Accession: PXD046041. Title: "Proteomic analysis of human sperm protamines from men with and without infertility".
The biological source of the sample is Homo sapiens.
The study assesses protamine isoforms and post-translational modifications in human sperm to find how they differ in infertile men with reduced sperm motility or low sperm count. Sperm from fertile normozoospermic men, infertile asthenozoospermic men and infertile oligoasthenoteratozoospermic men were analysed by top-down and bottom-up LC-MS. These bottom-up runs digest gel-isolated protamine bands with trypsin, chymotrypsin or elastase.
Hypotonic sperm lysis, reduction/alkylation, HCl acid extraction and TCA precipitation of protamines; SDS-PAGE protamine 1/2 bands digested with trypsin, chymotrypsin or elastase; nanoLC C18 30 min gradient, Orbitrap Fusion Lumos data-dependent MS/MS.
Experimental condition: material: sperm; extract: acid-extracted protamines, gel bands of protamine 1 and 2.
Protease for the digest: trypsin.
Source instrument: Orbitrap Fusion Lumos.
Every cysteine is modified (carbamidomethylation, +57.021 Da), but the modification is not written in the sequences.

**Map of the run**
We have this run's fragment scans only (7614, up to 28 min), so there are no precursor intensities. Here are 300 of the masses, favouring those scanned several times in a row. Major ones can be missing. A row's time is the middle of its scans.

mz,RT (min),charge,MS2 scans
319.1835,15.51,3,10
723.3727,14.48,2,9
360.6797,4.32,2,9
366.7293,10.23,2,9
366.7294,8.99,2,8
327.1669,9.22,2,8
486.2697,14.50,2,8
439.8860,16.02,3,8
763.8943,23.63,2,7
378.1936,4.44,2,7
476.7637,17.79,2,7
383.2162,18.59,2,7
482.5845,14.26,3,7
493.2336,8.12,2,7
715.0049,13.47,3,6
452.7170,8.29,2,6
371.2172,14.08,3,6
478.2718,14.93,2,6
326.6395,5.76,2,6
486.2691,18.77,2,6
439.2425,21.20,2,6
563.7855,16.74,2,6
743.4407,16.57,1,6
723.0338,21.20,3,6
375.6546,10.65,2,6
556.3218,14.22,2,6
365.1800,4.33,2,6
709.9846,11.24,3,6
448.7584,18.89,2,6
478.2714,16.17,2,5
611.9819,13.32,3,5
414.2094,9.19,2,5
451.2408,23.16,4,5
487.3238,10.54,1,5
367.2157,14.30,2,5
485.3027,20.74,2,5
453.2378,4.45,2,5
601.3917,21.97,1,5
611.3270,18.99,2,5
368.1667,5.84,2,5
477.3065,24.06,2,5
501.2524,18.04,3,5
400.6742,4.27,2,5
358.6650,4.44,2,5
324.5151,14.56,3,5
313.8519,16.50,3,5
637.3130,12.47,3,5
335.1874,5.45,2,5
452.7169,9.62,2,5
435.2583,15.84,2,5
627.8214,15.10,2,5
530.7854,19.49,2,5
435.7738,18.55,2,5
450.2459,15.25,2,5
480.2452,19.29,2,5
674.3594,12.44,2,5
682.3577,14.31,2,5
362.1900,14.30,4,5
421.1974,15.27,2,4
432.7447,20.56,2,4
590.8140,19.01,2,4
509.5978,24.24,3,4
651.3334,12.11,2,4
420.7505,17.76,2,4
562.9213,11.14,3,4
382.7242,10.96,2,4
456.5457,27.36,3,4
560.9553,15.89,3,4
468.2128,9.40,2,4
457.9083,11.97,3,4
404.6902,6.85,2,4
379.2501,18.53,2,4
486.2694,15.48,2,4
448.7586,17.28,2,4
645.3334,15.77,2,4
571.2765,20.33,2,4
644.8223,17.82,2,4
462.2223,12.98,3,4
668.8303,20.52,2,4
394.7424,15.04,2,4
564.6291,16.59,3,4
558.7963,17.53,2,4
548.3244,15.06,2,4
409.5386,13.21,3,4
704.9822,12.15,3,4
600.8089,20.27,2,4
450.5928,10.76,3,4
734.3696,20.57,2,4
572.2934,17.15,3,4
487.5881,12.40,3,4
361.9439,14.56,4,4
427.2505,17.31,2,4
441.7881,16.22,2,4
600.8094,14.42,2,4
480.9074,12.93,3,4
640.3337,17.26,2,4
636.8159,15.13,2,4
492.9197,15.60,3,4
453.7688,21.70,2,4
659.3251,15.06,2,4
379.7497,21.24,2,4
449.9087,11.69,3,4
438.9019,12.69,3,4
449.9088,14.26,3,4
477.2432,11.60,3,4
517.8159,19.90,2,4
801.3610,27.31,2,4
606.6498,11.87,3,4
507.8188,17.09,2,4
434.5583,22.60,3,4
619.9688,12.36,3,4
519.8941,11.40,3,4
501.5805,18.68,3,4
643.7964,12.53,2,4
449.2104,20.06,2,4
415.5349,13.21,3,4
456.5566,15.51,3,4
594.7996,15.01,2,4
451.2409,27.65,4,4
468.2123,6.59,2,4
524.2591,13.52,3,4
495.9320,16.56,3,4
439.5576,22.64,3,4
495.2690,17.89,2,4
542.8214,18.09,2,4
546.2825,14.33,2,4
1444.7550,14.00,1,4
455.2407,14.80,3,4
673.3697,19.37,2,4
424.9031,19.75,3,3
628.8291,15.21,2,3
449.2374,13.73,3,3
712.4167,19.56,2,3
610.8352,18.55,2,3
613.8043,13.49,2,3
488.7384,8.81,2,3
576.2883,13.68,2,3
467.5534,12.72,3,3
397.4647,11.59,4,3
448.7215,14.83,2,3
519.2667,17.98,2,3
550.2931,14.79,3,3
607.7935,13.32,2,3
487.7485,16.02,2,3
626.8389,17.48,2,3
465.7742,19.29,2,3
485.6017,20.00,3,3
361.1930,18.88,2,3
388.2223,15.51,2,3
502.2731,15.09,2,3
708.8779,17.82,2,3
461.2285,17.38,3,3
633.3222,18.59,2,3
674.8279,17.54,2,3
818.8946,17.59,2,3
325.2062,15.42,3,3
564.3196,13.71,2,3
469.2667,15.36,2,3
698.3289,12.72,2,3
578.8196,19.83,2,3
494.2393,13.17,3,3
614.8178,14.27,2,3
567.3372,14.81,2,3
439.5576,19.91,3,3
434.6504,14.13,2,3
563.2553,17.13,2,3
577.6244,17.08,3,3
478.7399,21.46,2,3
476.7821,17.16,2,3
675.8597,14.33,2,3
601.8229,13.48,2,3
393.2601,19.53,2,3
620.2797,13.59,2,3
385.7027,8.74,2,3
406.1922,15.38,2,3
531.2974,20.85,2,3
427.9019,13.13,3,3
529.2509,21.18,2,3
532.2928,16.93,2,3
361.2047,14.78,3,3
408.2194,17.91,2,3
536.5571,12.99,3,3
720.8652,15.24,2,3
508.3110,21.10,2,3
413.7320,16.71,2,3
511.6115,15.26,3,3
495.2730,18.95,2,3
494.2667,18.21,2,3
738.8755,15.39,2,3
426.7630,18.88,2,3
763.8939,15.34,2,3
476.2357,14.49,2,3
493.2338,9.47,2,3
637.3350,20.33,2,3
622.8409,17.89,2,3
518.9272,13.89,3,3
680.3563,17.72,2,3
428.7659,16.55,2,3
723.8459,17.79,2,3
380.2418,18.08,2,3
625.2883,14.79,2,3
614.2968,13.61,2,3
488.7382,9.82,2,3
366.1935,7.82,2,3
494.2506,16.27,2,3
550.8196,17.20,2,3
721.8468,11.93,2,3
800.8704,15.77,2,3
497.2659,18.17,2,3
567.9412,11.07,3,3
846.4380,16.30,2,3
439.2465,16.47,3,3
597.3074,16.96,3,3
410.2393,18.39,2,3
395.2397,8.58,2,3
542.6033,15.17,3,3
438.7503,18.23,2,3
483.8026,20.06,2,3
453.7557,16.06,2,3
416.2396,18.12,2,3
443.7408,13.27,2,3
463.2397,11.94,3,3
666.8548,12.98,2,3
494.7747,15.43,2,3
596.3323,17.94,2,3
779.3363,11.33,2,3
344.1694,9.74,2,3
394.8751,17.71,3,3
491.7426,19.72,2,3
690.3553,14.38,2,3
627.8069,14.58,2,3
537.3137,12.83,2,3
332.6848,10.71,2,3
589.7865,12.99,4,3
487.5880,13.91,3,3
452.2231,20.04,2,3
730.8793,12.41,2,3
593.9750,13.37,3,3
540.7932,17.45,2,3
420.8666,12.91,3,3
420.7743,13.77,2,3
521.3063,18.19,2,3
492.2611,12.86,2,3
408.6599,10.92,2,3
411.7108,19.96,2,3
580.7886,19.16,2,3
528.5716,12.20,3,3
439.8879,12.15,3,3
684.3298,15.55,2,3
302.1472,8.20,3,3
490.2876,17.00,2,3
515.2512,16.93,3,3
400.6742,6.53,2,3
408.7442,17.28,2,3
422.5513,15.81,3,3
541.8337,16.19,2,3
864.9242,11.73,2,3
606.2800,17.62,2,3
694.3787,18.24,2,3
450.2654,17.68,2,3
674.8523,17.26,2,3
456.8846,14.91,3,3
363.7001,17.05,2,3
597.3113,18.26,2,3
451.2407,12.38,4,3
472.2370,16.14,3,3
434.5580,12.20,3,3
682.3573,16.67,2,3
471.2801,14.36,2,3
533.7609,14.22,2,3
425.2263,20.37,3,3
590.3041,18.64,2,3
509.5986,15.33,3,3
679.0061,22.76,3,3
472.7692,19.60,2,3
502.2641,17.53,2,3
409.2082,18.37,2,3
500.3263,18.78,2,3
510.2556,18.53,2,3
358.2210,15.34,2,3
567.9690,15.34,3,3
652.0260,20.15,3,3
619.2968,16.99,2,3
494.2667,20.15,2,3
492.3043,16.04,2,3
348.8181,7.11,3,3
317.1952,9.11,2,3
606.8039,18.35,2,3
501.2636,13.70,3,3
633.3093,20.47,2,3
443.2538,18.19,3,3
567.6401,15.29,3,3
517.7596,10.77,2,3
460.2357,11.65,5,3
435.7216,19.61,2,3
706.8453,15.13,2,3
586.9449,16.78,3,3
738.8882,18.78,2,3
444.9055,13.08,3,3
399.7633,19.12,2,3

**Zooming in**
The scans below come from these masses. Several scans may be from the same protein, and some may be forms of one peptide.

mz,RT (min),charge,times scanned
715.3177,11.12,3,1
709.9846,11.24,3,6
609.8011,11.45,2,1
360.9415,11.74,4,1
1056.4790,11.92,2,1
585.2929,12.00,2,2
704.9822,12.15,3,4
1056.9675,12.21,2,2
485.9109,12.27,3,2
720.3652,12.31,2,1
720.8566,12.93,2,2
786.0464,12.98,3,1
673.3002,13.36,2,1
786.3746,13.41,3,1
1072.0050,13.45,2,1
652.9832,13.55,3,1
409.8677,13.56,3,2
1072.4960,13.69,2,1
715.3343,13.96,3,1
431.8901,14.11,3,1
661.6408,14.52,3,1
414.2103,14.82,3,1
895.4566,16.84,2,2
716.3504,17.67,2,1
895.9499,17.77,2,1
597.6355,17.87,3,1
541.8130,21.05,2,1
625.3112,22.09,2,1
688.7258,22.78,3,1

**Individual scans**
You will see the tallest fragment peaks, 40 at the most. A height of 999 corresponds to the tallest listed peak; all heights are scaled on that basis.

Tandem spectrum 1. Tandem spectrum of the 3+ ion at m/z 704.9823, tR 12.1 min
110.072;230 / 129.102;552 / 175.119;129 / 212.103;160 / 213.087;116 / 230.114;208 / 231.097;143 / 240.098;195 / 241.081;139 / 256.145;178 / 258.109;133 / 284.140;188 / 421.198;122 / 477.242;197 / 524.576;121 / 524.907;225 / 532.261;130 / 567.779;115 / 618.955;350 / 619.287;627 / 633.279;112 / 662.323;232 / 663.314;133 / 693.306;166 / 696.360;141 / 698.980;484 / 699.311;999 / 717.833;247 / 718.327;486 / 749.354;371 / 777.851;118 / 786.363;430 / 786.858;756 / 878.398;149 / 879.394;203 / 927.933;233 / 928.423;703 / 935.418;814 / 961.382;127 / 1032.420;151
Sequence: QEPWHGEN(deam)AKGESGQSTNR (0.90)
From: Semenogelin-1 (SEMG1, P04279)
Labelled peaks:
* 175.119 = y1
* 477.242 = y4
* 662.323 = y6
* 749.354 = y7
* 878.398 = y8
* 935.418 = y9
* 532.261 = y10++
* 567.779 = y11++
* 718.327 = y14++
* 786.858 = y15++
* 928.423 = y17++
* 619.287 = y17+++
* 258.109 = b2
* 777.851 = y15-H2O++
* 240.098 = b2-H2O
* 241.081 = b2-NH3
* 961.382 = b8-H2O
* 1032.420 = b9-H2O
* 230.114 = a2
* 698.980 = parent-H2O+++
* 699.311 = parent-NH3+++
* 256.145 = int(PW-CO)
* 284.140 = int(PW)
* 421.198 = int(PWH)
* 110.072 = H immonium

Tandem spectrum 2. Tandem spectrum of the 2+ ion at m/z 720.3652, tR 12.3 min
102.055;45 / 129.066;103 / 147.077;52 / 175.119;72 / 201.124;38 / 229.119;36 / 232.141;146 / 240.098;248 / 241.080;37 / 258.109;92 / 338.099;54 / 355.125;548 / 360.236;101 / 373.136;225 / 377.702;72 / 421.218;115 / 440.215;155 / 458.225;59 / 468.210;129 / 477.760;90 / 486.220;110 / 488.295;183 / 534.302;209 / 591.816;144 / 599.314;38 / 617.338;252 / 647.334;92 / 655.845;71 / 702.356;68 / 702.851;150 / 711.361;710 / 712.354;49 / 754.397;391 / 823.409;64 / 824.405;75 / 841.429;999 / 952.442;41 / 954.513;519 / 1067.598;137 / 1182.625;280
Sequence: EQDLLSHEQKGR (0.99)
From: Semenogelin-1 (SEMG1, P04279)
Labelled peaks:
* 175.119 = y1
* 232.141 = y2
* 360.236 = y3
* 488.295 = y4
* 617.338 = y5
* 754.397 = y6
* 377.702 = y6++
* 841.429 = y7
* 421.218 = y7++
* 954.513 = y8
* 477.760 = y8++
* 1067.598 = y9
* 534.302 = y9++
* 1182.625 = y10
* 591.816 = y10++
* 655.845 = y11++
* 258.109 = b2
* 373.136 = b3
* 486.220 = b4
* 952.442 = b8
* 824.405 = y7-NH3
* 647.334 = y11-NH3++
* 240.098 = b2-H2O
* 241.080 = b2-NH3
* 355.125 = b3-H2O
* 468.210 = b4-H2O
* 102.055 = a1
* 458.225 = a4
* 711.361 = parent-H2O++
* 201.124 = int(LS)
* 229.119 = int(DL)

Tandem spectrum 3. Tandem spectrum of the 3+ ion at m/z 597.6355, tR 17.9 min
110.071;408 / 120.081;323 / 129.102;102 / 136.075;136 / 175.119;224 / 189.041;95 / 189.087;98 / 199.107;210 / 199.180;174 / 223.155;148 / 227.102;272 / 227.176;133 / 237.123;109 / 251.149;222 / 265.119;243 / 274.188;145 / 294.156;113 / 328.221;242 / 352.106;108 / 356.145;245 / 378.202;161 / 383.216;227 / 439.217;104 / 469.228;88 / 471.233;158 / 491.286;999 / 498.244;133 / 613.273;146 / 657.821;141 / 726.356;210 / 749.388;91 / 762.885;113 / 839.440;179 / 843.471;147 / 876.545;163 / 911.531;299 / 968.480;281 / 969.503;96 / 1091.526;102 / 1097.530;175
Sequence: HLAQHLNNDRN(deam)PLFT (0.30); HLAQHLN(deam)NDRNPLFT (0.25); HLAQHLNN(deam)DRNPLFT (0.15)
From: Semenogelin-1 (SEMG1, P04279), if the peptide is right
Labelled peaks (best match):
* 1091.526 = y9
* 251.149 = b2
* 294.156 = b5++
* 657.821 = b11++
* 762.885 = b13++
* 726.356 = y12-H2O++
* 223.155 = a2
* 110.071 = H immonium
* 120.081 = F immonium

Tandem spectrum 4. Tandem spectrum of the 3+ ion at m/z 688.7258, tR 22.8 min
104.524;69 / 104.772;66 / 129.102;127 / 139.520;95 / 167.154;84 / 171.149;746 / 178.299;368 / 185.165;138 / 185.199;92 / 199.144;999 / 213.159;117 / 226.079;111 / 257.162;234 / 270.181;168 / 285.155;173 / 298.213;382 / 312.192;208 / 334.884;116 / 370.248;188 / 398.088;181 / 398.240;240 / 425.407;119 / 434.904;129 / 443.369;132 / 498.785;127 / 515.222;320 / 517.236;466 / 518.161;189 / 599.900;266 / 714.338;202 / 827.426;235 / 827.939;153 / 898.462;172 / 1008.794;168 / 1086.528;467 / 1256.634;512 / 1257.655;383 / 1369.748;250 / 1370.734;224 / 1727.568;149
Sequence: VVVIGAGVIGLSTALCIHER (0.90)
From: D-amino-acid oxidase (DAO, P14920)
Labelled peaks:
* 714.338 = y5
* 827.426 = y6
* 898.462 = y7
* 1086.528 = y9
* 1256.634 = y11
* 1369.748 = y12
* 199.144 = b2
* 298.213 = b3
* 171.149 = a2
* 185.165 = int(VI-CO)
* 213.159 = int(VI)
* 270.181 = int(VIG)
* 285.155 = int(GAGV)

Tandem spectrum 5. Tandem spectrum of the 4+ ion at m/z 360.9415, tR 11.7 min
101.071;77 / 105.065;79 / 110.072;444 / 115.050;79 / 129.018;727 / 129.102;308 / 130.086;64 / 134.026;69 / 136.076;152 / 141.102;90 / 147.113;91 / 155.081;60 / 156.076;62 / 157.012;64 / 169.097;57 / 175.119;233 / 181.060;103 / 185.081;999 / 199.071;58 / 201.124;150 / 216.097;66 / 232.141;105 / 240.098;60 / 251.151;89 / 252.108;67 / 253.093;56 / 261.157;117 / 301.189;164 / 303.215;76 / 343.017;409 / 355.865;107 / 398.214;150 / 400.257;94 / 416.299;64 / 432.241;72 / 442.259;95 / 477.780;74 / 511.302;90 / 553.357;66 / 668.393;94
Sequence: EDIEASKDHLKR (0.99)
From: Sperm equatorial segment protein 1 (SPESP1, Q6UW49)
Labelled peaks:
* 175.119 = y1
* 303.215 = y2
* 416.299 = y3
* 553.357 = y4
* 668.393 = y5
* 442.259 = y7++
* 477.780 = y8++
* 110.072 = H immonium

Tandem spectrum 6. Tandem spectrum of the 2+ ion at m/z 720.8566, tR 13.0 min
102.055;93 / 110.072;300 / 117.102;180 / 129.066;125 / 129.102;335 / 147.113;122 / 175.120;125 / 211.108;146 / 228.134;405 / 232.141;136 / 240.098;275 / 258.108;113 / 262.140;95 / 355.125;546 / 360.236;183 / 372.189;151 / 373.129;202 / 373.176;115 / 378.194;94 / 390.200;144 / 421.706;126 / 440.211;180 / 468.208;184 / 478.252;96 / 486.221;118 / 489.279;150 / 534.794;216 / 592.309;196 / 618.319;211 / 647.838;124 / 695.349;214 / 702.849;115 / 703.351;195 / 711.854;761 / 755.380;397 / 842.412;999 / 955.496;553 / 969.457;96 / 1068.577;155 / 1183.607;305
Relative to scan 2, the neutral mass is about 0.98 Da heavier. The peaks in common include that scan's b2, b4, y1, y2 and y3. Shifted by that mass, divided by the ion's charge: scan 2's y4 to 489.279, y5 to 618.319, y6 to 755.380, y6++ to 378.194, y7 to 842.412.
Sequence: EQDLLSHEQ(deam)KGR (0.99)
From: Semenogelin-1 (SEMG1, P04279)
Labelled peaks:
* 175.120 = y1
* 232.141 = y2
* 360.236 = y3
* 489.279 = y4
* 618.319 = y5
* 755.380 = y6
* 378.194 = y6++
* 842.412 = y7
* 421.706 = y7++
* 955.496 = y8
* 478.252 = y8++
* 1068.577 = y9
* 534.794 = y9++
* 1183.607 = y10
* 592.309 = y10++
* 258.108 = b2
* 486.221 = b4
* 240.098 = b2-H2O
* 355.125 = b3-H2O
* 468.208 = b4-H2O
* 102.055 = a1
* 711.854 = parent-H2O++
* 110.072 = H immonium

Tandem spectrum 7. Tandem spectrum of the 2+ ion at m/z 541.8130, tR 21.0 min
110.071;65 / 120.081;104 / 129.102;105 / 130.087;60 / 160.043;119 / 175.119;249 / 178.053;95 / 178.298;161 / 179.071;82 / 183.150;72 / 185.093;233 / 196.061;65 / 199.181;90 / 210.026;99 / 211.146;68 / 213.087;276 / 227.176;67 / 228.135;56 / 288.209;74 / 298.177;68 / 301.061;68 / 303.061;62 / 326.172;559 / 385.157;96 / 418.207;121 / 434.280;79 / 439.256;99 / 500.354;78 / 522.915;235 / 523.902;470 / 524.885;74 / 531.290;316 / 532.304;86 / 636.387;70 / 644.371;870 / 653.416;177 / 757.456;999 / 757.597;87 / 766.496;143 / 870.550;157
Sequence: DPIIILQDR (0.99)
From: Pyruvate dehydrogenase E1 component subunit alpha, testis-specific form, mitochondrial (PDHA2, P29803)
Labelled peaks:
* 175.119 = y1
* 418.207 = y3
* 531.290 = y4
* 644.371 = y5
* 757.456 = y6
* 870.550 = y7
* 213.087 = b2
* 326.172 = b3
* 439.256 = b4
* 185.093 = a2
* 298.177 = a3
* 183.150 = int(PI-CO)
* 199.181 = int(II-CO)
* 211.146 = int(PI)
* 227.176 = int(II)

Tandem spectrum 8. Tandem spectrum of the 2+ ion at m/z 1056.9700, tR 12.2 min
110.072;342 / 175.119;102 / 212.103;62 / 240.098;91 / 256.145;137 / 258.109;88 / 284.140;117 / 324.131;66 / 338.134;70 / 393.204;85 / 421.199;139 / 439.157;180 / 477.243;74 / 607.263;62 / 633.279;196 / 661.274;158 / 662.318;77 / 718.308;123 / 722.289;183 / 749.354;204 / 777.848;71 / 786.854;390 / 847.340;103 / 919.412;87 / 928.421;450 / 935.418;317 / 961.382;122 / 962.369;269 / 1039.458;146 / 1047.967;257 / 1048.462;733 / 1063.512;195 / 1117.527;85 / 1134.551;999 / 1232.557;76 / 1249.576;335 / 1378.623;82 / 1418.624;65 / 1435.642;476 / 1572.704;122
The same neutral mass as scan 1, in a different charge state and at about the same time. The peaks in common include that scan's b2, y1, y4, y6, y7, y9, y15++ and y17++.
Sequence: QEPWHGEN(deam)AKGESGQSTNR (0.99)
From: Semenogelin-1 (SEMG1, P04279)
Labelled peaks:
* 175.119 = y1
* 477.243 = y4
* 662.318 = y6
* 749.354 = y7
* 935.418 = y9
* 1063.512 = y10
* 1134.551 = y11
* 1249.576 = y12
* 1378.623 = y13
* 1435.642 = y14
* 1572.704 = y15
* 786.854 = y15++
* 928.421 = y17++
* 258.109 = b2
* 1117.527 = y11-NH3
* 1232.557 = y12-NH3
* 1418.624 = y14-NH3
* 777.848 = y15-H2O++
* 919.412 = y17-H2O++
* 240.098 = b2-H2O
* 338.134 = b3-NH3
* 661.274 = b5-NH3
* 847.340 = b7-NH3
* 961.382 = b8-H2O
* 962.369 = b8-NH3
* 1047.967 = parent-H2O++
* 1048.462 = parent-NH3++
* 256.145 = int(PW-CO)
* 284.140 = int(PW)
* 324.131 = int(HGE)
* 421.199 = int(PWH)
* 439.157 = int(HGEN(deam))
* 607.263 = int(PWHGE)
* 722.289 = int(PWHGEN(deam))
* 110.072 = H immonium

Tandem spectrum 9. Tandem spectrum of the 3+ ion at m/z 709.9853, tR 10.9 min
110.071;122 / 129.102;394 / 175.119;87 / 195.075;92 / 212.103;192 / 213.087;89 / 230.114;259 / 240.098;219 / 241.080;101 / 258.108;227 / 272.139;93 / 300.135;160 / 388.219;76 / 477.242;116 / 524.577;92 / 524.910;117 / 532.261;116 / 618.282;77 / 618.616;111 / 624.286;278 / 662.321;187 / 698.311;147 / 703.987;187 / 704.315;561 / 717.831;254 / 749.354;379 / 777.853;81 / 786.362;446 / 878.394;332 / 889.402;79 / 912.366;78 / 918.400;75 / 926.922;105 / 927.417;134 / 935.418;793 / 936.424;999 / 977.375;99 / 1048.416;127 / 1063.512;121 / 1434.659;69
Relative to scan 8, the neutral mass is about 15.01 Da heavier. Shared peaks include that scan's b2, y1, y4, y6, y7, y9 and y10.
Sequence: QEPW(ox)HGENAKGESGQSTNR (0.70)
From: Semenogelin-1 (SEMG1, P04279), if the peptide is right
Labelled peaks:
* 175.119 = y1
* 477.242 = y4
* 662.321 = y6
* 749.354 = y7
* 878.394 = y8
* 935.418 = y9
* 1063.512 = y10
* 532.261 = y10++
* 1434.659 = y14
* 717.831 = y14++
* 786.362 = y15++
* 624.286 = y17+++
* 258.108 = b2
* 272.139 = y2-NH3
* 918.400 = y9-NH3
* 777.853 = y15-NH3++
* 926.922 = y17-H2O++
* 927.417 = y17-NH3++
* 240.098 = b2-H2O
* 241.080 = b2-NH3
* 977.375 = b8-NH3
* 1048.416 = b9-NH3
* 230.114 = a2
* 703.987 = parent-H2O+++
* 704.315 = parent-NH3+++
* 300.135 = int(PW(ox))
* 110.071 = H immonium

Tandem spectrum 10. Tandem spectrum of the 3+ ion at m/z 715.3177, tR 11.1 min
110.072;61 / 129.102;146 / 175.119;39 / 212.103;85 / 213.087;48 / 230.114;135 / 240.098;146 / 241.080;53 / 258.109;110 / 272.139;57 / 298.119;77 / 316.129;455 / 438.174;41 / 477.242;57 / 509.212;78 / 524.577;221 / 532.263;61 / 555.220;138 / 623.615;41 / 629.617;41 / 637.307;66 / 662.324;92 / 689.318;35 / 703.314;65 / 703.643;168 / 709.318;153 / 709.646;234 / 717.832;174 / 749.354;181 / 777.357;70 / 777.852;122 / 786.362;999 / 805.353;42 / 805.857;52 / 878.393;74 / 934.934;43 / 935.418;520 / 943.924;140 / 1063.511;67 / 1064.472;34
Against scan 8, the neutral mass is about 31.01 Da heavier. The peaks in common include that scan's b2, y1, y4, y6, y7, y9 and y10. Shifted by that mass, divided by the ion's charge: that scan's y17++ to 943.924.
Sequence: QEPW(diox)HGENAKGESGQSTNR (0.90)
From: Semenogelin-1 (SEMG1, P04279)
Labelled peaks:
* 175.119 = y1
* 477.242 = y4
* 662.324 = y6
* 749.354 = y7
* 878.393 = y8
* 935.418 = y9
* 1063.511 = y10
* 532.263 = y10++
* 689.318 = y13++
* 717.832 = y14++
* 786.362 = y15++
* 943.924 = y17++
* 629.617 = y17+++
* 258.109 = b2
* 777.357 = y15-H2O++
* 777.852 = y15-NH3++
* 240.098 = b2-H2O
* 241.080 = b2-NH3
* 555.220 = b4-H2O
* 230.114 = a2
* 709.318 = parent-H2O+++
* 709.646 = parent-NH3+++
* 316.129 = int(PW(diox))
* 438.174 = int(HGEN)
* 110.072 = H immonium

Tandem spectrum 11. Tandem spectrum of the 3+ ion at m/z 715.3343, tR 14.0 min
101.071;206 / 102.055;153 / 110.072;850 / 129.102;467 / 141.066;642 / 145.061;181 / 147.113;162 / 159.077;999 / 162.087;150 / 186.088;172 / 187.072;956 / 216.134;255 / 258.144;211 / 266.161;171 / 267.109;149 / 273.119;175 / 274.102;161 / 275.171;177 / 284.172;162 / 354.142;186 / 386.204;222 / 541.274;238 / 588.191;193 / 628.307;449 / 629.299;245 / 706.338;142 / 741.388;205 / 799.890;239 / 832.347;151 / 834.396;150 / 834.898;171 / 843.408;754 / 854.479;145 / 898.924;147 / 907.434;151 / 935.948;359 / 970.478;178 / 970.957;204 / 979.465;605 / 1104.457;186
Sequence: GESGQSTN(deam)REQDLLSHEQK (0.45); GESGQSTNREQ(deam)DLLSHEQK (0.45)
From: Semenogelin-1 (SEMG1, P04279)
Labelled peaks (best match):
* 147.113 = y1
* 275.171 = y2
* 541.274 = y4
* 628.307 = y5
* 741.388 = y6
* 854.479 = y7
* 799.890 = y13++
* 843.408 = y14++
* 907.434 = y15++
* 935.948 = y16++
* 979.465 = y17++
* 187.072 = b2
* 274.102 = b3
* 129.102 = y1-H2O
* 258.144 = y2-NH3
* 386.204 = y3-H2O
* 834.396 = y14-H2O++
* 834.898 = y14-NH3++
* 898.924 = y15-NH3++
* 970.957 = y17-NH3++
* 159.077 = a2
* 145.061 = int(SG)
* 186.088 = int(GQ)
* 267.109 = int(HE)
* 273.119 = int(SGQ)
* 354.142 = int(SHE)
* 101.071 = Q immonium
* 102.055 = E immonium
* 110.072 = H immonium

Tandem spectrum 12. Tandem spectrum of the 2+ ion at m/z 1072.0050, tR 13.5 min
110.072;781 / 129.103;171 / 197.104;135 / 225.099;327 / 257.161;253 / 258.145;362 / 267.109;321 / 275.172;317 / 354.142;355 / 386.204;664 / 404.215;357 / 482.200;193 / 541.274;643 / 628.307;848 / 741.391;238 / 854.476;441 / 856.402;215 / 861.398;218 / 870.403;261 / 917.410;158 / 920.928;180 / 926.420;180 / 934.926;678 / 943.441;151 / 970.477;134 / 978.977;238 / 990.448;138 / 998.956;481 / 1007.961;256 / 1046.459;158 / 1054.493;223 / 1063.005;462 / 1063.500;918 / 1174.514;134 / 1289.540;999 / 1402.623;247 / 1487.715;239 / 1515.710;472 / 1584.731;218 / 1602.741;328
Sequence: GESGQSTNREQDLLSHEQK (0.99)
From: Semenogelin-1 (SEMG1, P04279)
Labelled peaks:
* 275.172 = y2
* 404.215 = y3
* 541.274 = y4
* 628.307 = y5
* 741.391 = y6
* 854.476 = y7
* 978.977 = y17++
* 917.410 = b9
* 1046.459 = b10
* 1174.514 = b11
* 1289.540 = b12
* 1402.623 = b13
* 1515.710 = b14
* 1602.741 = b15
* 870.403 = b16++
* 934.926 = b17++
* 998.956 = b18++
* 129.103 = y1-H2O
* 257.161 = y2-H2O
* 258.145 = y2-NH3
* 386.204 = y3-H2O
* 1584.731 = b15-H2O
* 861.398 = b16-H2O++
* 926.420 = b17-NH3++
* 990.448 = b18-NH3++
* 1487.715 = a14
* 1063.005 = parent-H2O++
* 1063.500 = parent-NH3++
* 197.104 = int(SH-CO)
* 225.099 = int(SH)
* 267.109 = int(HE)
* 354.142 = int(SHE)
* 482.200 = int(SHEQ)
* 110.072 = H immonium

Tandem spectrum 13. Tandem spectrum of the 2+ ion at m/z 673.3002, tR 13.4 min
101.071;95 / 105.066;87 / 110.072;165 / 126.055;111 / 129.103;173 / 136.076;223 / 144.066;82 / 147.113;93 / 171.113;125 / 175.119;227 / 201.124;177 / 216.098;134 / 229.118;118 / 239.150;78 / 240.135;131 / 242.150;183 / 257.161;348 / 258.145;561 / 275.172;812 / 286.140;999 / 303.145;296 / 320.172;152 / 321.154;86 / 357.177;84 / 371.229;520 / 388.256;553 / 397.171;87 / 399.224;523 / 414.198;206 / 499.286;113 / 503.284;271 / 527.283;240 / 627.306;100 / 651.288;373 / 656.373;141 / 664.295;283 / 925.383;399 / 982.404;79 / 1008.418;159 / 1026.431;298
Sequence: YRTPNCSQ(deam)YR (0.75); YRTPN(deam)CSQYR (0.10)
From: Serine protease inhibitor Kazal-type 2 (SPINK2, P20155)
Labelled peaks (best match):
* 175.119 = y1
* 925.383 = y7
* 1026.431 = y8
* 320.172 = b2
* 1008.418 = b8
* 321.154 = y2-NH3
* 303.145 = b2-NH3
* 664.295 = parent-H2O++
* 136.076 = Y immonium

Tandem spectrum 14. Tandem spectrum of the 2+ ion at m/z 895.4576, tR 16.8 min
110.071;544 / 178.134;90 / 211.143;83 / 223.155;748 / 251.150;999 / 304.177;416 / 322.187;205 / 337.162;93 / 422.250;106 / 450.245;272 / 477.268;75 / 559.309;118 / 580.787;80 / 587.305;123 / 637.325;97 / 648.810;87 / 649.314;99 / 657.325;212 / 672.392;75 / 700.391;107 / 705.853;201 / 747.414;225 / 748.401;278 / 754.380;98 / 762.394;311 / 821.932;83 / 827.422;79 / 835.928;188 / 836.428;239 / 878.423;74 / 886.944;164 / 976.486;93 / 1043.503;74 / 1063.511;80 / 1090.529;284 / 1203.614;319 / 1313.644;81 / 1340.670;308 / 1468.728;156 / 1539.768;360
Sequence: HLAQHLNNDRNPLFT (0.99)
From: Semenogelin-1 (SEMG1, P04279)
Labelled peaks:
* 477.268 = y4
* 747.414 = y6
* 976.486 = y8
* 1090.529 = y9
* 1203.614 = y10
* 1340.670 = y11
* 1468.728 = y12
* 1539.768 = y13
* 251.150 = b2
* 322.187 = b3
* 450.245 = b4
* 587.305 = b5
* 700.391 = b6
* 1043.503 = b9
* 1313.644 = b11
* 657.325 = b11++
* 705.853 = b12++
* 762.394 = b13++
* 835.928 = b14++
* 304.177 = b3-H2O
* 648.810 = b11-NH3++
* 827.422 = b14-NH3++
* 223.155 = a2
* 422.250 = a4
* 559.309 = a5
* 672.392 = a6
* 886.944 = parent-NH3++
* 211.143 = int(PL)
* 337.162 = int(AQH)
* 110.071 = H immonium
* 649.314 = b11-NH3++ M+1
* 836.428 = b14++ M+1

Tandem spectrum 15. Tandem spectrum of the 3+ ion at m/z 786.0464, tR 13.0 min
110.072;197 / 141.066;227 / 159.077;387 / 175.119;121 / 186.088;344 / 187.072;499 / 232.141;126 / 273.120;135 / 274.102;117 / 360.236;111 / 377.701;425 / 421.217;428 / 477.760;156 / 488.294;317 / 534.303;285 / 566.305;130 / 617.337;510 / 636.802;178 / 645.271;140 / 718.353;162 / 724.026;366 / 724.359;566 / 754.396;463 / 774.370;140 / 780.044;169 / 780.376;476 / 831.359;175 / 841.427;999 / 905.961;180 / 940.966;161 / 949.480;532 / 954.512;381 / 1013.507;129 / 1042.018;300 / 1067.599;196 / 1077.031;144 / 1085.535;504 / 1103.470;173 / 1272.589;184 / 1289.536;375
Relative to scan 12, the neutral mass is about 213.12 Da heavier. Recurring here: that scan's b12. Moved by the same mass: scan 12's y2 to 488.294 (y4 here), y3 to 617.337 (y5 here), y4 to 754.396 (y6 here), y5 to 841.427 (y7 here), y6 to 954.512 (y8 here).
Sequence: GESGQSTNREQDLLSHEQKGR (0.99)
From: Semenogelin-1 (SEMG1, P04279)
Labelled peaks:
* 175.119 = y1
* 232.141 = y2
* 360.236 = y3
* 488.294 = y4
* 617.337 = y5
* 754.396 = y6
* 377.701 = y6++
* 841.427 = y7
* 421.217 = y7++
* 954.512 = y8
* 477.760 = y8++
* 1067.599 = y9
* 534.303 = y9++
* 905.961 = y15++
* 949.480 = y16++
* 1013.507 = y17++
* 1042.018 = y18++
* 1085.535 = y19++
* 724.026 = y19+++
* 187.072 = b2
* 274.102 = b3
* 1289.536 = b12
* 645.271 = b12++
* 940.966 = y16-NH3++
* 159.077 = a2
* 780.044 = parent-H2O+++
* 780.376 = parent-NH3+++
* 186.088 = int(GQ)
* 273.120 = int(SGQ)
* 110.072 = H immonium
* 724.359 = y19+++ M+1

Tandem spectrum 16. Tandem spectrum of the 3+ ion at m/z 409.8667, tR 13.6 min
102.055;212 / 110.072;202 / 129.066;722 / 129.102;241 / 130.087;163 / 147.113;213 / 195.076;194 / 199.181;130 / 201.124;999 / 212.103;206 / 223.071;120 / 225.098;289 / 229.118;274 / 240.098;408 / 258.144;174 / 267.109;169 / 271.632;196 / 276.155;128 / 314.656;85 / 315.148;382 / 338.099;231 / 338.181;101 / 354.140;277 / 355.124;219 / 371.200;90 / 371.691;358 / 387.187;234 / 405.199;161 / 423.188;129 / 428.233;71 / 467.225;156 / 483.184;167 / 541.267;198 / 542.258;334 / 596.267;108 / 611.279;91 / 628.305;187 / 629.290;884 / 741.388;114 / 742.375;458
Against scan 6, the neutral mass is about 213.12 Da lighter. Moved by the same mass, divided by the ion's charge: that scan's y3 to 147.113 (y1 here), y4 to 276.155 (y2 here), y5 to 405.199 (y3 here), y6 to 542.258 (y4 here), y6++ to 271.632 (y4++ here).
Sequence: EQDLLSHEQ(deam)K (0.99)
From: Semenogelin-1 (SEMG1, P04279)
Labelled peaks:
* 147.113 = y1
* 276.155 = y2
* 405.199 = y3
* 542.258 = y4
* 271.632 = y4++
* 629.290 = y5
* 315.148 = y5++
* 742.375 = y6
* 371.691 = y6++
* 428.233 = y7++
* 129.102 = y1-H2O
* 130.087 = y1-NH3
* 258.144 = y2-H2O
* 387.187 = y3-H2O
* 611.279 = y5-H2O
* 541.267 = y9-NH3++
* 240.098 = b2-H2O
* 355.124 = b3-H2O
* 102.055 = a1
* 201.124 = int(LS)
* 225.098 = int(SH)
* 229.118 = int(DL)
* 267.109 = int(HE)
* 338.181 = int(LSH)
* 354.140 = int(SHE)
* 467.225 = int(LSHE)
* 483.184 = int(SHEQ(deam))
* 110.072 = H immonium

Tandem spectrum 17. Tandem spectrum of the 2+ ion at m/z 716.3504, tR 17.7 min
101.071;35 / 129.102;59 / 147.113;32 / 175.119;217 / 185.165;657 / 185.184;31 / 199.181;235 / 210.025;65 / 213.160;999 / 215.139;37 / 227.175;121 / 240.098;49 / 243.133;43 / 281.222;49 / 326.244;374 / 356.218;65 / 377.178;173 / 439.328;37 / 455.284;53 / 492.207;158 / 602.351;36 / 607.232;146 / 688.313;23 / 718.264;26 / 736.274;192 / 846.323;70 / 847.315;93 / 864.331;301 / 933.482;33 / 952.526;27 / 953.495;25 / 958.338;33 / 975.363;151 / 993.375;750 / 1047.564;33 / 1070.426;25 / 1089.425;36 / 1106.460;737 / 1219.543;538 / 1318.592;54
Sequence: IVIIEQEDDSDR (0.99)
From: Semenogelin-1 (SEMG1, P04279)
Labelled peaks:
* 175.119 = y1
* 377.178 = y3
* 492.207 = y4
* 607.232 = y5
* 736.274 = y6
* 864.331 = y7
* 993.375 = y8
* 1106.460 = y9
* 1219.543 = y10
* 213.160 = b2
* 326.244 = b3
* 439.328 = b4
* 718.264 = y6-H2O
* 846.323 = y7-H2O
* 975.363 = y8-H2O
* 1089.425 = y9-NH3
* 185.165 = a2
* 199.181 = int(II-CO)
* 215.139 = int(IE-CO)
* 227.175 = int(II)
* 243.133 = int(IE)
* 356.218 = int(IIE)
* 455.284 = int(VIIE)
* 101.071 = Q immonium

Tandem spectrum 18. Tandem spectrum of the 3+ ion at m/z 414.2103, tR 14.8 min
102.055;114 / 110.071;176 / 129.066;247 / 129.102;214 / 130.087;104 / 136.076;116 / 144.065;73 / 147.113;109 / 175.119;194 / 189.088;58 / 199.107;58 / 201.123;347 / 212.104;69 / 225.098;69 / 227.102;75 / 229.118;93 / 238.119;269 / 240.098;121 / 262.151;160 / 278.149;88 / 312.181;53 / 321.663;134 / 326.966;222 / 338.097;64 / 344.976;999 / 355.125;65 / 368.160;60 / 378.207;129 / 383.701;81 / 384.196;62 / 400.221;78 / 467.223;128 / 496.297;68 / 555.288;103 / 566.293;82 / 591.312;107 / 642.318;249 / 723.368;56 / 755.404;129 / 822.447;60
Sequence: EQDLLSHE(me)QK (0.40)
From: Semenogelin-1 (SEMG1, P04279), if the peptide is right
Labelled peaks:
* 147.113 = y1
* 555.288 = y4
* 278.149 = y4++
* 642.318 = y5
* 321.663 = y5++
* 755.404 = y6
* 378.207 = y6++
* 129.102 = y1-H2O
* 130.087 = y1-NH3
* 400.221 = y3-H2O
* 240.098 = b2-H2O
* 355.125 = b3-H2O
* 102.055 = a1
* 110.071 = H immonium

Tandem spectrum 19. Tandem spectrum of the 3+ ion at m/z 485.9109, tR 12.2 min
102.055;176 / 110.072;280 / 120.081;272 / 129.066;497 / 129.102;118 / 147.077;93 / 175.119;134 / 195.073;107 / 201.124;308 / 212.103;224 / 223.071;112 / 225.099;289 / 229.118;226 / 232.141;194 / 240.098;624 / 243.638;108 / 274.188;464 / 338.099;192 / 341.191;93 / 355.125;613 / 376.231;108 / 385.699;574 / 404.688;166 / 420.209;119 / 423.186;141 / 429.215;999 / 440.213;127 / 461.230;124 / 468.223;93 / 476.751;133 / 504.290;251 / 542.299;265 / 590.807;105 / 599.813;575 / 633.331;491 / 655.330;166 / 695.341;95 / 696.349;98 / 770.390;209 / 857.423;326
Sequence: no reliable match

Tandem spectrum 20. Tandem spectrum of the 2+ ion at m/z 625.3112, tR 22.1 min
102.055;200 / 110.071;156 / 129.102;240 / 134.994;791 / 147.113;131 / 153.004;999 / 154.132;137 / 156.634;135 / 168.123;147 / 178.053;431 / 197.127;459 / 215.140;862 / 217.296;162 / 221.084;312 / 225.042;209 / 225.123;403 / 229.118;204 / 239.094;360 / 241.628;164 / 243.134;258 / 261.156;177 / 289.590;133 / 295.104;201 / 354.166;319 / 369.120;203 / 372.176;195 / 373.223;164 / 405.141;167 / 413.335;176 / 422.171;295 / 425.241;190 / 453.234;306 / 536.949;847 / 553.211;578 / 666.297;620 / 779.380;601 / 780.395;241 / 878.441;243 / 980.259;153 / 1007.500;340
Sequence: ELEVLLMCN(deam)K (0.99)
From: Large ribosomal subunit protein eL32 (RPL32, P62910)
Labelled peaks:
* 147.113 = y1
* 422.171 = y3
* 553.211 = y4
* 666.297 = y5
* 779.380 = y6
* 878.441 = y7
* 1007.500 = y8
* 243.134 = b2
* 372.176 = b3
* 129.102 = y1-H2O
* 405.141 = y3-NH3
* 225.123 = b2-H2O
* 354.166 = b3-H2O
* 453.234 = b4-H2O
* 102.055 = a1
* 215.140 = a2
* 229.118 = int(EV)

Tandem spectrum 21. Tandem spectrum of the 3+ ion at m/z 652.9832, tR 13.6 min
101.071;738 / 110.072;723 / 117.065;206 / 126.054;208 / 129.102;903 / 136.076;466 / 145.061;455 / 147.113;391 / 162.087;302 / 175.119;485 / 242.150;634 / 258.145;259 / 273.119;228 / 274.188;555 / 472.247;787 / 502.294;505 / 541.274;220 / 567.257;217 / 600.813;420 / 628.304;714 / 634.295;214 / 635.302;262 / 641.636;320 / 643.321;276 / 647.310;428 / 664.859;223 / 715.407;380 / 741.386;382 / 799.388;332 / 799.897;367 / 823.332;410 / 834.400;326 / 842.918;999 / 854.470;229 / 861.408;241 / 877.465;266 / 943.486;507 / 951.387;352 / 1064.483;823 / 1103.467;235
Against scan 12, the neutral mass is about 186.07 Da lighter. The peaks in common include that scan's y4, y5, y6 and y7. Shifted by that mass: that scan's b12 to 1103.467 (b10 here).
Sequence: SGQSTNREQDLLSHEQK (0.99)
From: Semenogelin-1 (SEMG1, P04279)
Labelled peaks:
* 147.113 = y1
* 541.274 = y4
* 628.304 = y5
* 741.386 = y6
* 854.470 = y7
* 799.388 = y13++
* 842.918 = y14++
* 145.061 = b2
* 273.119 = b3
* 1103.467 = b10
* 129.102 = y1-H2O
* 258.145 = y2-NH3
* 834.400 = y14-NH3++
* 117.065 = a2
* 647.310 = parent-NH3+++
* 101.071 = Q immonium
* 110.072 = H immonium
* 799.897 = y13++ M+1

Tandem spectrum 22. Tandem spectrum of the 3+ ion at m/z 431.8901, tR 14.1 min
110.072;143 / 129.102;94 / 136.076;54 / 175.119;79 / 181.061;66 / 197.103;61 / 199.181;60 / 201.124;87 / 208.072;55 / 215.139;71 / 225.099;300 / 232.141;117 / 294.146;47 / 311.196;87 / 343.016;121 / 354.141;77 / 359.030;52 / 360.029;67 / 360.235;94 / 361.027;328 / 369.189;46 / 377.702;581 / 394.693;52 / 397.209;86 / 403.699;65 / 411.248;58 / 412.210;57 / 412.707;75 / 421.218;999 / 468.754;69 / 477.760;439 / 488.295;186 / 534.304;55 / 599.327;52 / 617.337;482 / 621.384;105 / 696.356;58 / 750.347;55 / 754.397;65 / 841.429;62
Compared with scan 2, this peptide measures about 146.07 Da lighter. The peaks in common include that scan's y4, y5, y6, y6++, y7, y7++, y8++ and y9++.
Sequence: (pyro)-QDLLSHEQKGR (0.99)
From: Semenogelin-1 (SEMG1, P04279) (or a close relative)
Labelled peaks:
* 175.119 = y1
* 232.141 = y2
* 360.235 = y3
* 488.295 = y4
* 617.337 = y5
* 754.397 = y6
* 377.702 = y6++
* 841.429 = y7
* 421.218 = y7++
* 477.760 = y8++
* 534.304 = y9++
* 599.327 = y5-H2O
* 369.189 = y6-NH3++
* 412.210 = y7-H2O++
* 412.707 = y7-NH3++
* 468.754 = y8-H2O++
* 197.103 = int(SH-CO)
* 201.124 = int(LS)
* 225.099 = int(SH)
* 354.141 = int(SHE)
* 110.072 = H immonium

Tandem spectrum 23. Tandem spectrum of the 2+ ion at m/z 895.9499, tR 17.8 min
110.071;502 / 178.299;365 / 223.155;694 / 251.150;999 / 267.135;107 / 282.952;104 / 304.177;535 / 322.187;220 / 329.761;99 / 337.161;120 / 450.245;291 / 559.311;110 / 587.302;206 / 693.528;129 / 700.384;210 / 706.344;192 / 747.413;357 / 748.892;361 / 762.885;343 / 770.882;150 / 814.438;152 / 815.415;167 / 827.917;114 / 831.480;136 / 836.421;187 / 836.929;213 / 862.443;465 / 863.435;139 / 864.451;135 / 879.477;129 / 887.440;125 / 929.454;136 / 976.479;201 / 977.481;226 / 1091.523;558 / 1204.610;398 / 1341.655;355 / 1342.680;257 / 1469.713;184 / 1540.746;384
Against scan 14, the neutral mass is about 0.98 Da heavier. The peaks in common include that scan's b2, b3, b4, b5, b6 and y6. Moved by the same mass, divided by the ion's charge: scan 14's b12++ to 706.344, b13++ to 762.885, b14++ to 836.421, y8 to 977.481, y9 to 1091.523.
Sequence: HLAQHLNN(deam)DRNPLFT (0.70); HLAQHLN(deam)NDRNPLFT (0.30)
From: Semenogelin-1 (SEMG1, P04279)
Labelled peaks (best match):
* 267.135 = y2
* 747.413 = y6
* 862.443 = y7
* 977.481 = y8
* 1091.523 = y9
* 1204.610 = y10
* 1341.655 = y11
* 1469.713 = y12
* 1540.746 = y13
* 770.882 = y13++
* 251.150 = b2
* 322.187 = b3
* 450.245 = b4
* 587.302 = b5
* 700.384 = b6
* 814.438 = b7
* 929.454 = b8
* 706.344 = b12++
* 762.885 = b13++
* 836.421 = b14++
* 304.177 = b3-H2O
* 827.917 = b14-NH3++
* 223.155 = a2
* 559.311 = a5
* 887.440 = parent-NH3++
* 337.161 = int(AQH)
* 110.071 = H immonium
* 836.929 = b14++ M+1

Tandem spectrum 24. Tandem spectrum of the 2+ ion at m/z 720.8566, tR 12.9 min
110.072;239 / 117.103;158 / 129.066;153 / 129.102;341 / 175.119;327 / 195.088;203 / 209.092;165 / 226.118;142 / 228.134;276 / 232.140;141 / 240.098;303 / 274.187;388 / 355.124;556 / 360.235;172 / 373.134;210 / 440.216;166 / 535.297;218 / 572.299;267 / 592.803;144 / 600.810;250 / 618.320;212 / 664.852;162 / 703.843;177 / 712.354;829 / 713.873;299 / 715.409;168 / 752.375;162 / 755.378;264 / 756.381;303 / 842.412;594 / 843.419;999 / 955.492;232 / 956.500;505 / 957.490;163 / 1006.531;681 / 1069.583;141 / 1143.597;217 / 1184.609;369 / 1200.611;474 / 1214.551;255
Same precursor as scan 6 and at about the same time. Shared peaks include scan 6's y1, y2, y3, y5, y6, y7 and y8.
Sequence: EQDLLSHEQ(deam)KGR (0.98)
From: Semenogelin-1 (SEMG1, P04279)
Labelled peaks:
* 175.119 = y1
* 232.140 = y2
* 360.235 = y3
* 618.320 = y5
* 755.378 = y6
* 842.412 = y7
* 955.492 = y8
* 373.134 = b3
* 240.098 = b2-H2O
* 355.124 = b3-H2O
* 110.072 = H immonium

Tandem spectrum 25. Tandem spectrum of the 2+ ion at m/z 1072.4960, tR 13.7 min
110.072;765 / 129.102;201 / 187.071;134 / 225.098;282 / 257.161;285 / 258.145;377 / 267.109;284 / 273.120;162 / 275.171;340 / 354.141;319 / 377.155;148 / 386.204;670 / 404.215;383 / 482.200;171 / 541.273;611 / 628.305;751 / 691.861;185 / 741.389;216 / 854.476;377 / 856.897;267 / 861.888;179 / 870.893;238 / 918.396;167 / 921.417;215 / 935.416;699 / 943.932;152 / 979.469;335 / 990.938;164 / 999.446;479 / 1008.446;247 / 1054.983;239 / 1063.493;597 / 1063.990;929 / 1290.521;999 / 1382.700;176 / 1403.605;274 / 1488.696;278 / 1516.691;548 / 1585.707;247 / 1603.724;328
Against scan 12, this peptide measures about 0.98 Da heavier. The peaks in common include scan 12's y2, y3, y4, y5, y6 and y7. Moved by the same mass: scan 12's b9 to 918.396, b12 to 1290.521, b13 to 1403.605, b14 to 1516.691, b15 to 1603.724.
Sequence: GESGQSTN(deam)REQDLLSHEQK (0.95)
From: Semenogelin-1 (SEMG1, P04279)
Labelled peaks:
* 275.171 = y2
* 404.215 = y3
* 541.273 = y4
* 628.305 = y5
* 741.389 = y6
* 854.476 = y7
* 1382.700 = y11
* 691.861 = y11++
* 979.469 = y17++
* 187.071 = b2
* 918.396 = b9
* 1290.521 = b12
* 1403.605 = b13
* 1516.691 = b14
* 1603.724 = b15
* 870.893 = b16++
* 935.416 = b17++
* 999.446 = b18++
* 129.102 = y1-H2O
* 257.161 = y2-H2O
* 258.145 = y2-NH3
* 386.204 = y3-H2O
* 1585.707 = b15-H2O
* 861.888 = b16-H2O++
* 990.938 = b18-NH3++
* 1488.696 = a14
* 1063.493 = parent-H2O++
* 1063.990 = parent-NH3++
* 225.098 = int(SH)
* 267.109 = int(HE)
* 273.120 = int(SGQ)
* 354.141 = int(SHE)
* 482.200 = int(SHEQ)
* 110.072 = H immonium

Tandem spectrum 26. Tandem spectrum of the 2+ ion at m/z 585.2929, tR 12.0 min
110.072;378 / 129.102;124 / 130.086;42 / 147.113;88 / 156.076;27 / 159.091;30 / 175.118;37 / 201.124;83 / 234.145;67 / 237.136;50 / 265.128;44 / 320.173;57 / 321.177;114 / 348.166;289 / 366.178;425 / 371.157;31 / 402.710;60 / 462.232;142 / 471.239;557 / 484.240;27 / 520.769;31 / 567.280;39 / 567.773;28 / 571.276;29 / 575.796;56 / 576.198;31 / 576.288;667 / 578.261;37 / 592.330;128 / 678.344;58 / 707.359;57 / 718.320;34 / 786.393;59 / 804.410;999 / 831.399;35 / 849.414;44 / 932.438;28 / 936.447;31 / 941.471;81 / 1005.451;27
Sequence: Q(deam)VHPDTGISSK (0.99)
From: Histone H2B type 1-A (H2BC1, Q96A08) (or a close relative)
Labelled peaks:
* 147.113 = y1
* 234.145 = y2
* 321.177 = y3
* 592.330 = y6
* 707.359 = y7
* 804.410 = y8
* 402.710 = y8++
* 941.471 = y9
* 471.239 = y9++
* 520.769 = y10++
* 366.178 = b3
* 578.261 = b5
* 849.414 = b8
* 936.447 = b9
* 129.102 = y1-H2O
* 130.086 = y1-NH3
* 786.393 = y8-H2O
* 462.232 = y9-H2O++
* 348.166 = b3-H2O
* 718.320 = b7-H2O
* 831.399 = b8-H2O
* 201.124 = a2
* 576.288 = parent-H2O++
* 237.136 = int(VH)
* 371.157 = int(PDTG)
* 484.240 = int(PDTGI)
* 571.276 = int(PDTGIS)
* 110.072 = H immonium

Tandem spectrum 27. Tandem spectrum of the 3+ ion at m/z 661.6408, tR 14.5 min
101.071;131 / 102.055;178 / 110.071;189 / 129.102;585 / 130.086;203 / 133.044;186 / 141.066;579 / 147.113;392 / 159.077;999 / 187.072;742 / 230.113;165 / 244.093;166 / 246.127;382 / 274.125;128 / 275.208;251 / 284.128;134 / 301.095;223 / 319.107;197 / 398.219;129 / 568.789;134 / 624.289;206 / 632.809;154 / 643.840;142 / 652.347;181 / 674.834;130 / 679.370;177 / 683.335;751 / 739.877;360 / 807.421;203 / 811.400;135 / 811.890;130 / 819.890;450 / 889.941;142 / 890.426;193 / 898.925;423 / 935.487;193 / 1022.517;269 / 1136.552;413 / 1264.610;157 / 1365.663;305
Sequence: GEGTCITQNSQQCMLKK (0.99)
From: Acrosomal protein SP-10 (ACRV1, P26436)
Labelled peaks:
* 147.113 = y1
* 275.208 = y2
* 679.370 = y5
* 807.421 = y6
* 935.487 = y7
* 1022.517 = y8
* 1136.552 = y9
* 568.789 = y9++
* 1264.610 = y10
* 632.809 = y10++
* 1365.663 = y11
* 683.335 = y11++
* 739.877 = y12++
* 819.890 = y13++
* 898.925 = y15++
* 187.072 = b2
* 244.093 = b3
* 129.102 = y1-H2O
* 130.086 = y1-NH3
* 624.289 = y10-NH3++
* 890.426 = y15-NH3++
* 159.077 = a2
* 230.113 = int(TQ)
* 246.127 = int(CI-CO)
* 274.125 = int(CI)
* 301.095 = int(GTC-H2O)
* 319.107 = int(GTC)
* 101.071 = Q immonium
* 102.055 = E immonium
* 133.044 = C(cam) immonium

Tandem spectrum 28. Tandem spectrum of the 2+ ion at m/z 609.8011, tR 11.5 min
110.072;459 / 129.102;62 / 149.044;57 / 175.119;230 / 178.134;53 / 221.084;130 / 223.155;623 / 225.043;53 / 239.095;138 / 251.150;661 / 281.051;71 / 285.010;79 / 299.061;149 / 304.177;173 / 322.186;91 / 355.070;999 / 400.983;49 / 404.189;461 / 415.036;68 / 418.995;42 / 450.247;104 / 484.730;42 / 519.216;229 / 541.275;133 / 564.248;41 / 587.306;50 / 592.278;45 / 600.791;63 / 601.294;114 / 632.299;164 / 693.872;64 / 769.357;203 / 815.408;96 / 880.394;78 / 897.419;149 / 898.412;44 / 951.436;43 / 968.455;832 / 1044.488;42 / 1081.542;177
Against scan 14, this peptide measures about 571.31 Da lighter. Shared peaks include that scan's b2, b3, b4 and b5. Moved by the same mass: scan 14's y9 to 519.216 (y4 here), y10 to 632.299 (y5 here), y11 to 769.357 (y6 here), y12 to 897.419 (y7 here), y13 to 968.455 (y8 here).
Sequence: HLAQHLN(deam)NDR (0.99)
From: Semenogelin-1 (SEMG1, P04279)
Labelled peaks:
* 175.119 = y1
* 404.189 = y3
* 519.216 = y4
* 632.299 = y5
* 769.357 = y6
* 897.419 = y7
* 968.455 = y8
* 484.730 = y8++
* 1081.542 = y9
* 541.275 = y9++
* 251.150 = b2
* 322.186 = b3
* 450.247 = b4
* 587.306 = b5
* 815.408 = b7
* 1044.488 = b9
* 880.394 = y7-NH3
* 951.436 = y8-NH3
* 304.177 = b3-H2O
* 223.155 = a2
* 600.791 = parent-H2O++
* 601.294 = parent-NH3++
* 110.072 = H immonium

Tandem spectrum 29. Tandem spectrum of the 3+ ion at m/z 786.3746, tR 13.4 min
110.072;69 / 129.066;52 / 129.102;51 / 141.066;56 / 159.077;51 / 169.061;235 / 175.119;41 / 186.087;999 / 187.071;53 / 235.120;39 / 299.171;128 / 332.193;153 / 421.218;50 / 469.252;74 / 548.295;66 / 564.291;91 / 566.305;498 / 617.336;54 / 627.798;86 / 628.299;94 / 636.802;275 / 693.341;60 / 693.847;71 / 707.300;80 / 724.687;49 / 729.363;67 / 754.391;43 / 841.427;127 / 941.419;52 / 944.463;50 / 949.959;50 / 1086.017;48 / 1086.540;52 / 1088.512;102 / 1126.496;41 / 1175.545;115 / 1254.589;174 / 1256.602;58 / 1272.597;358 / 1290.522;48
Sequence: GESGQSTNREQ(deam)DLLSHEQKGR (0.40); GESGQSTN(deam)REQDLLSHEQKGR (0.35); GESGQ(deam)STNREQDLLSHEQKGR (0.10)
From: Semenogelin-1 (SEMG1, P04279)
Labelled peaks (best match):
* 175.119 = y1
* 617.336 = y5
* 754.391 = y6
* 841.427 = y7
* 421.218 = y7++
* 949.959 = y16++
* 1086.017 = y19++
* 187.071 = b2
* 1290.522 = b12
* 469.252 = y8-NH3++
* 169.061 = b2-H2O
* 159.077 = a2
* 110.072 = H immonium

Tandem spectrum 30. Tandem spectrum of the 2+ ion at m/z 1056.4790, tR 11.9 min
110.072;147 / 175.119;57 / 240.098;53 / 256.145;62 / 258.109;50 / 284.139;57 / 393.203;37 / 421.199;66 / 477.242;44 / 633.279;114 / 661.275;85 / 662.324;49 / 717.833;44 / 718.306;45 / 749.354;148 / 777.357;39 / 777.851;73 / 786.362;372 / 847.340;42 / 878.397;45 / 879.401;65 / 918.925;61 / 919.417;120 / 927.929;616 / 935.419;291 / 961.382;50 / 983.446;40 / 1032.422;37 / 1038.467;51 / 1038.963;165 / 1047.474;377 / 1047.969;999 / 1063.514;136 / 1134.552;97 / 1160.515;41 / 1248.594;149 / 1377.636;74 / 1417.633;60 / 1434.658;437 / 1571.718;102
Compared with scan 1, this peptide measures about 0.98 Da lighter. Shared peaks include scan 1's b2, y1, y4, y6, y7, y8 and y9. Shifted by that mass, divided by the ion's charge: that scan's y14++ to 717.833, y15++ to 786.362, y17++ to 927.929.
Sequence: QEPWHGENAKGESGQSTNR (0.99)
From: Semenogelin-1 (SEMG1, P04279)
Labelled peaks:
* 175.119 = y1
* 477.242 = y4
* 662.324 = y6
* 749.354 = y7
* 878.397 = y8
* 935.419 = y9
* 1063.514 = y10
* 1134.552 = y11
* 1248.594 = y12
* 1377.636 = y13
* 1434.658 = y14
* 717.833 = y14++
* 1571.718 = y15
* 786.362 = y15++
* 879.401 = y16++
* 927.929 = y17++
* 258.109 = b2
* 1417.633 = y14-NH3
* 777.357 = y15-H2O++
* 777.851 = y15-NH3++
* 918.925 = y17-H2O++
* 919.417 = y17-NH3++
* 983.446 = y18-H2O++
* 240.098 = b2-H2O
* 661.275 = b5-NH3
* 847.340 = b7-NH3
* 961.382 = b8-NH3
* 1032.422 = b9-NH3
* 1160.515 = b10-NH3
* 1047.474 = parent-H2O++
* 1047.969 = parent-NH3++
* 256.145 = int(PW-CO)
* 284.139 = int(PW)
* 421.199 = int(PWH)
* 110.072 = H immonium

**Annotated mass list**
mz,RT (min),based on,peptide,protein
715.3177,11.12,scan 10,QEPW(diox)HGENAKGESGQSTNR,SEMG1
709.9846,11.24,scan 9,QEPW(ox)HGENAKGESGQSTNR (uncertain),"SEMG1, if the peptide is right"
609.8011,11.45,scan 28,HLAQHLN(deam)NDR,SEMG1
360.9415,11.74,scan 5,EDIEASKDHLKR,SPESP1
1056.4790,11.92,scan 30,QEPWHGENAKGESGQSTNR,SEMG1
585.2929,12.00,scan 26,Q(deam)VHPDTGISSK,H2BC1 (or a close relative)
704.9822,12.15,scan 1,QEPWHGEN(deam)AKGESGQSTNR,SEMG1
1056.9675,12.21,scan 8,QEPWHGEN(deam)AKGESGQSTNR,SEMG1
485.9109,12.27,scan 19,unknown,-
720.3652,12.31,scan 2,EQDLLSHEQKGR,SEMG1
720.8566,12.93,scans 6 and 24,EQDLLSHEQ(deam)KGR,SEMG1
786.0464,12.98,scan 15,GESGQSTNREQDLLSHEQKGR,SEMG1
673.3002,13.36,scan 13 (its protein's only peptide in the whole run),YRTPNCSQ(deam)YR (site uncertain),SPINK2 (rests on one peptide)
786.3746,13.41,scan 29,GESGQSTNREQ(deam)DLLSHEQKGR (site uncertain),SEMG1
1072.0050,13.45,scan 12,GESGQSTNREQDLLSHEQK,SEMG1
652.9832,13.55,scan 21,SGQSTNREQDLLSHEQK,SEMG1
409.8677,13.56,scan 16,EQDLLSHEQ(deam)K,SEMG1
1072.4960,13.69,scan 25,GESGQSTN(deam)REQDLLSHEQK,SEMG1
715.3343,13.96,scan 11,GESGQSTN(deam)REQDLLSHEQK (site uncertain),SEMG1
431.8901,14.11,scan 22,(pyro)-QDLLSHEQKGR,SEMG1 (or a close relative)
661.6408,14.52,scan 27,GEGTCITQNSQQCMLKK,ACRV1
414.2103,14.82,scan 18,EQDLLSHE(me)QK (only a guess),"SEMG1, if the peptide is right"
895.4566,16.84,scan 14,HLAQHLNNDRNPLFT,SEMG1
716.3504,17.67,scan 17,IVIIEQEDDSDR,SEMG1
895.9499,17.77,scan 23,HLAQHLNN(deam)DRNPLFT (site uncertain),SEMG1
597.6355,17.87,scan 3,HLAQHLNNDRN(deam)PLFT (only a guess),"SEMG1, if the peptide is right"
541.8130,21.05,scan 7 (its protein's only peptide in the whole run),DPIIILQDR,PDHA2 (rests on one peptide)
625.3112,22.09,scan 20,ELEVLLMCN(deam)K,RPL32
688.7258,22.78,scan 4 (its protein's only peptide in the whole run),VVVIGAGVIGLSTALCIHER,DAO (rests on one peptide)

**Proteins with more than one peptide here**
- Scans 1, 2, 6, 8, 10, 11, 12, 14, 15, 16, 17, 21, 22, 23, 24, 25, 28, 29 and 30: 10 peptides of Semenogelin-1 (SEMG1, P04279). These scans cover residues 395-425 and 436-462 of its 462 residues. 1 of the peptides could also come from a close relative. Scans 3, 9 and 18 may belong here too.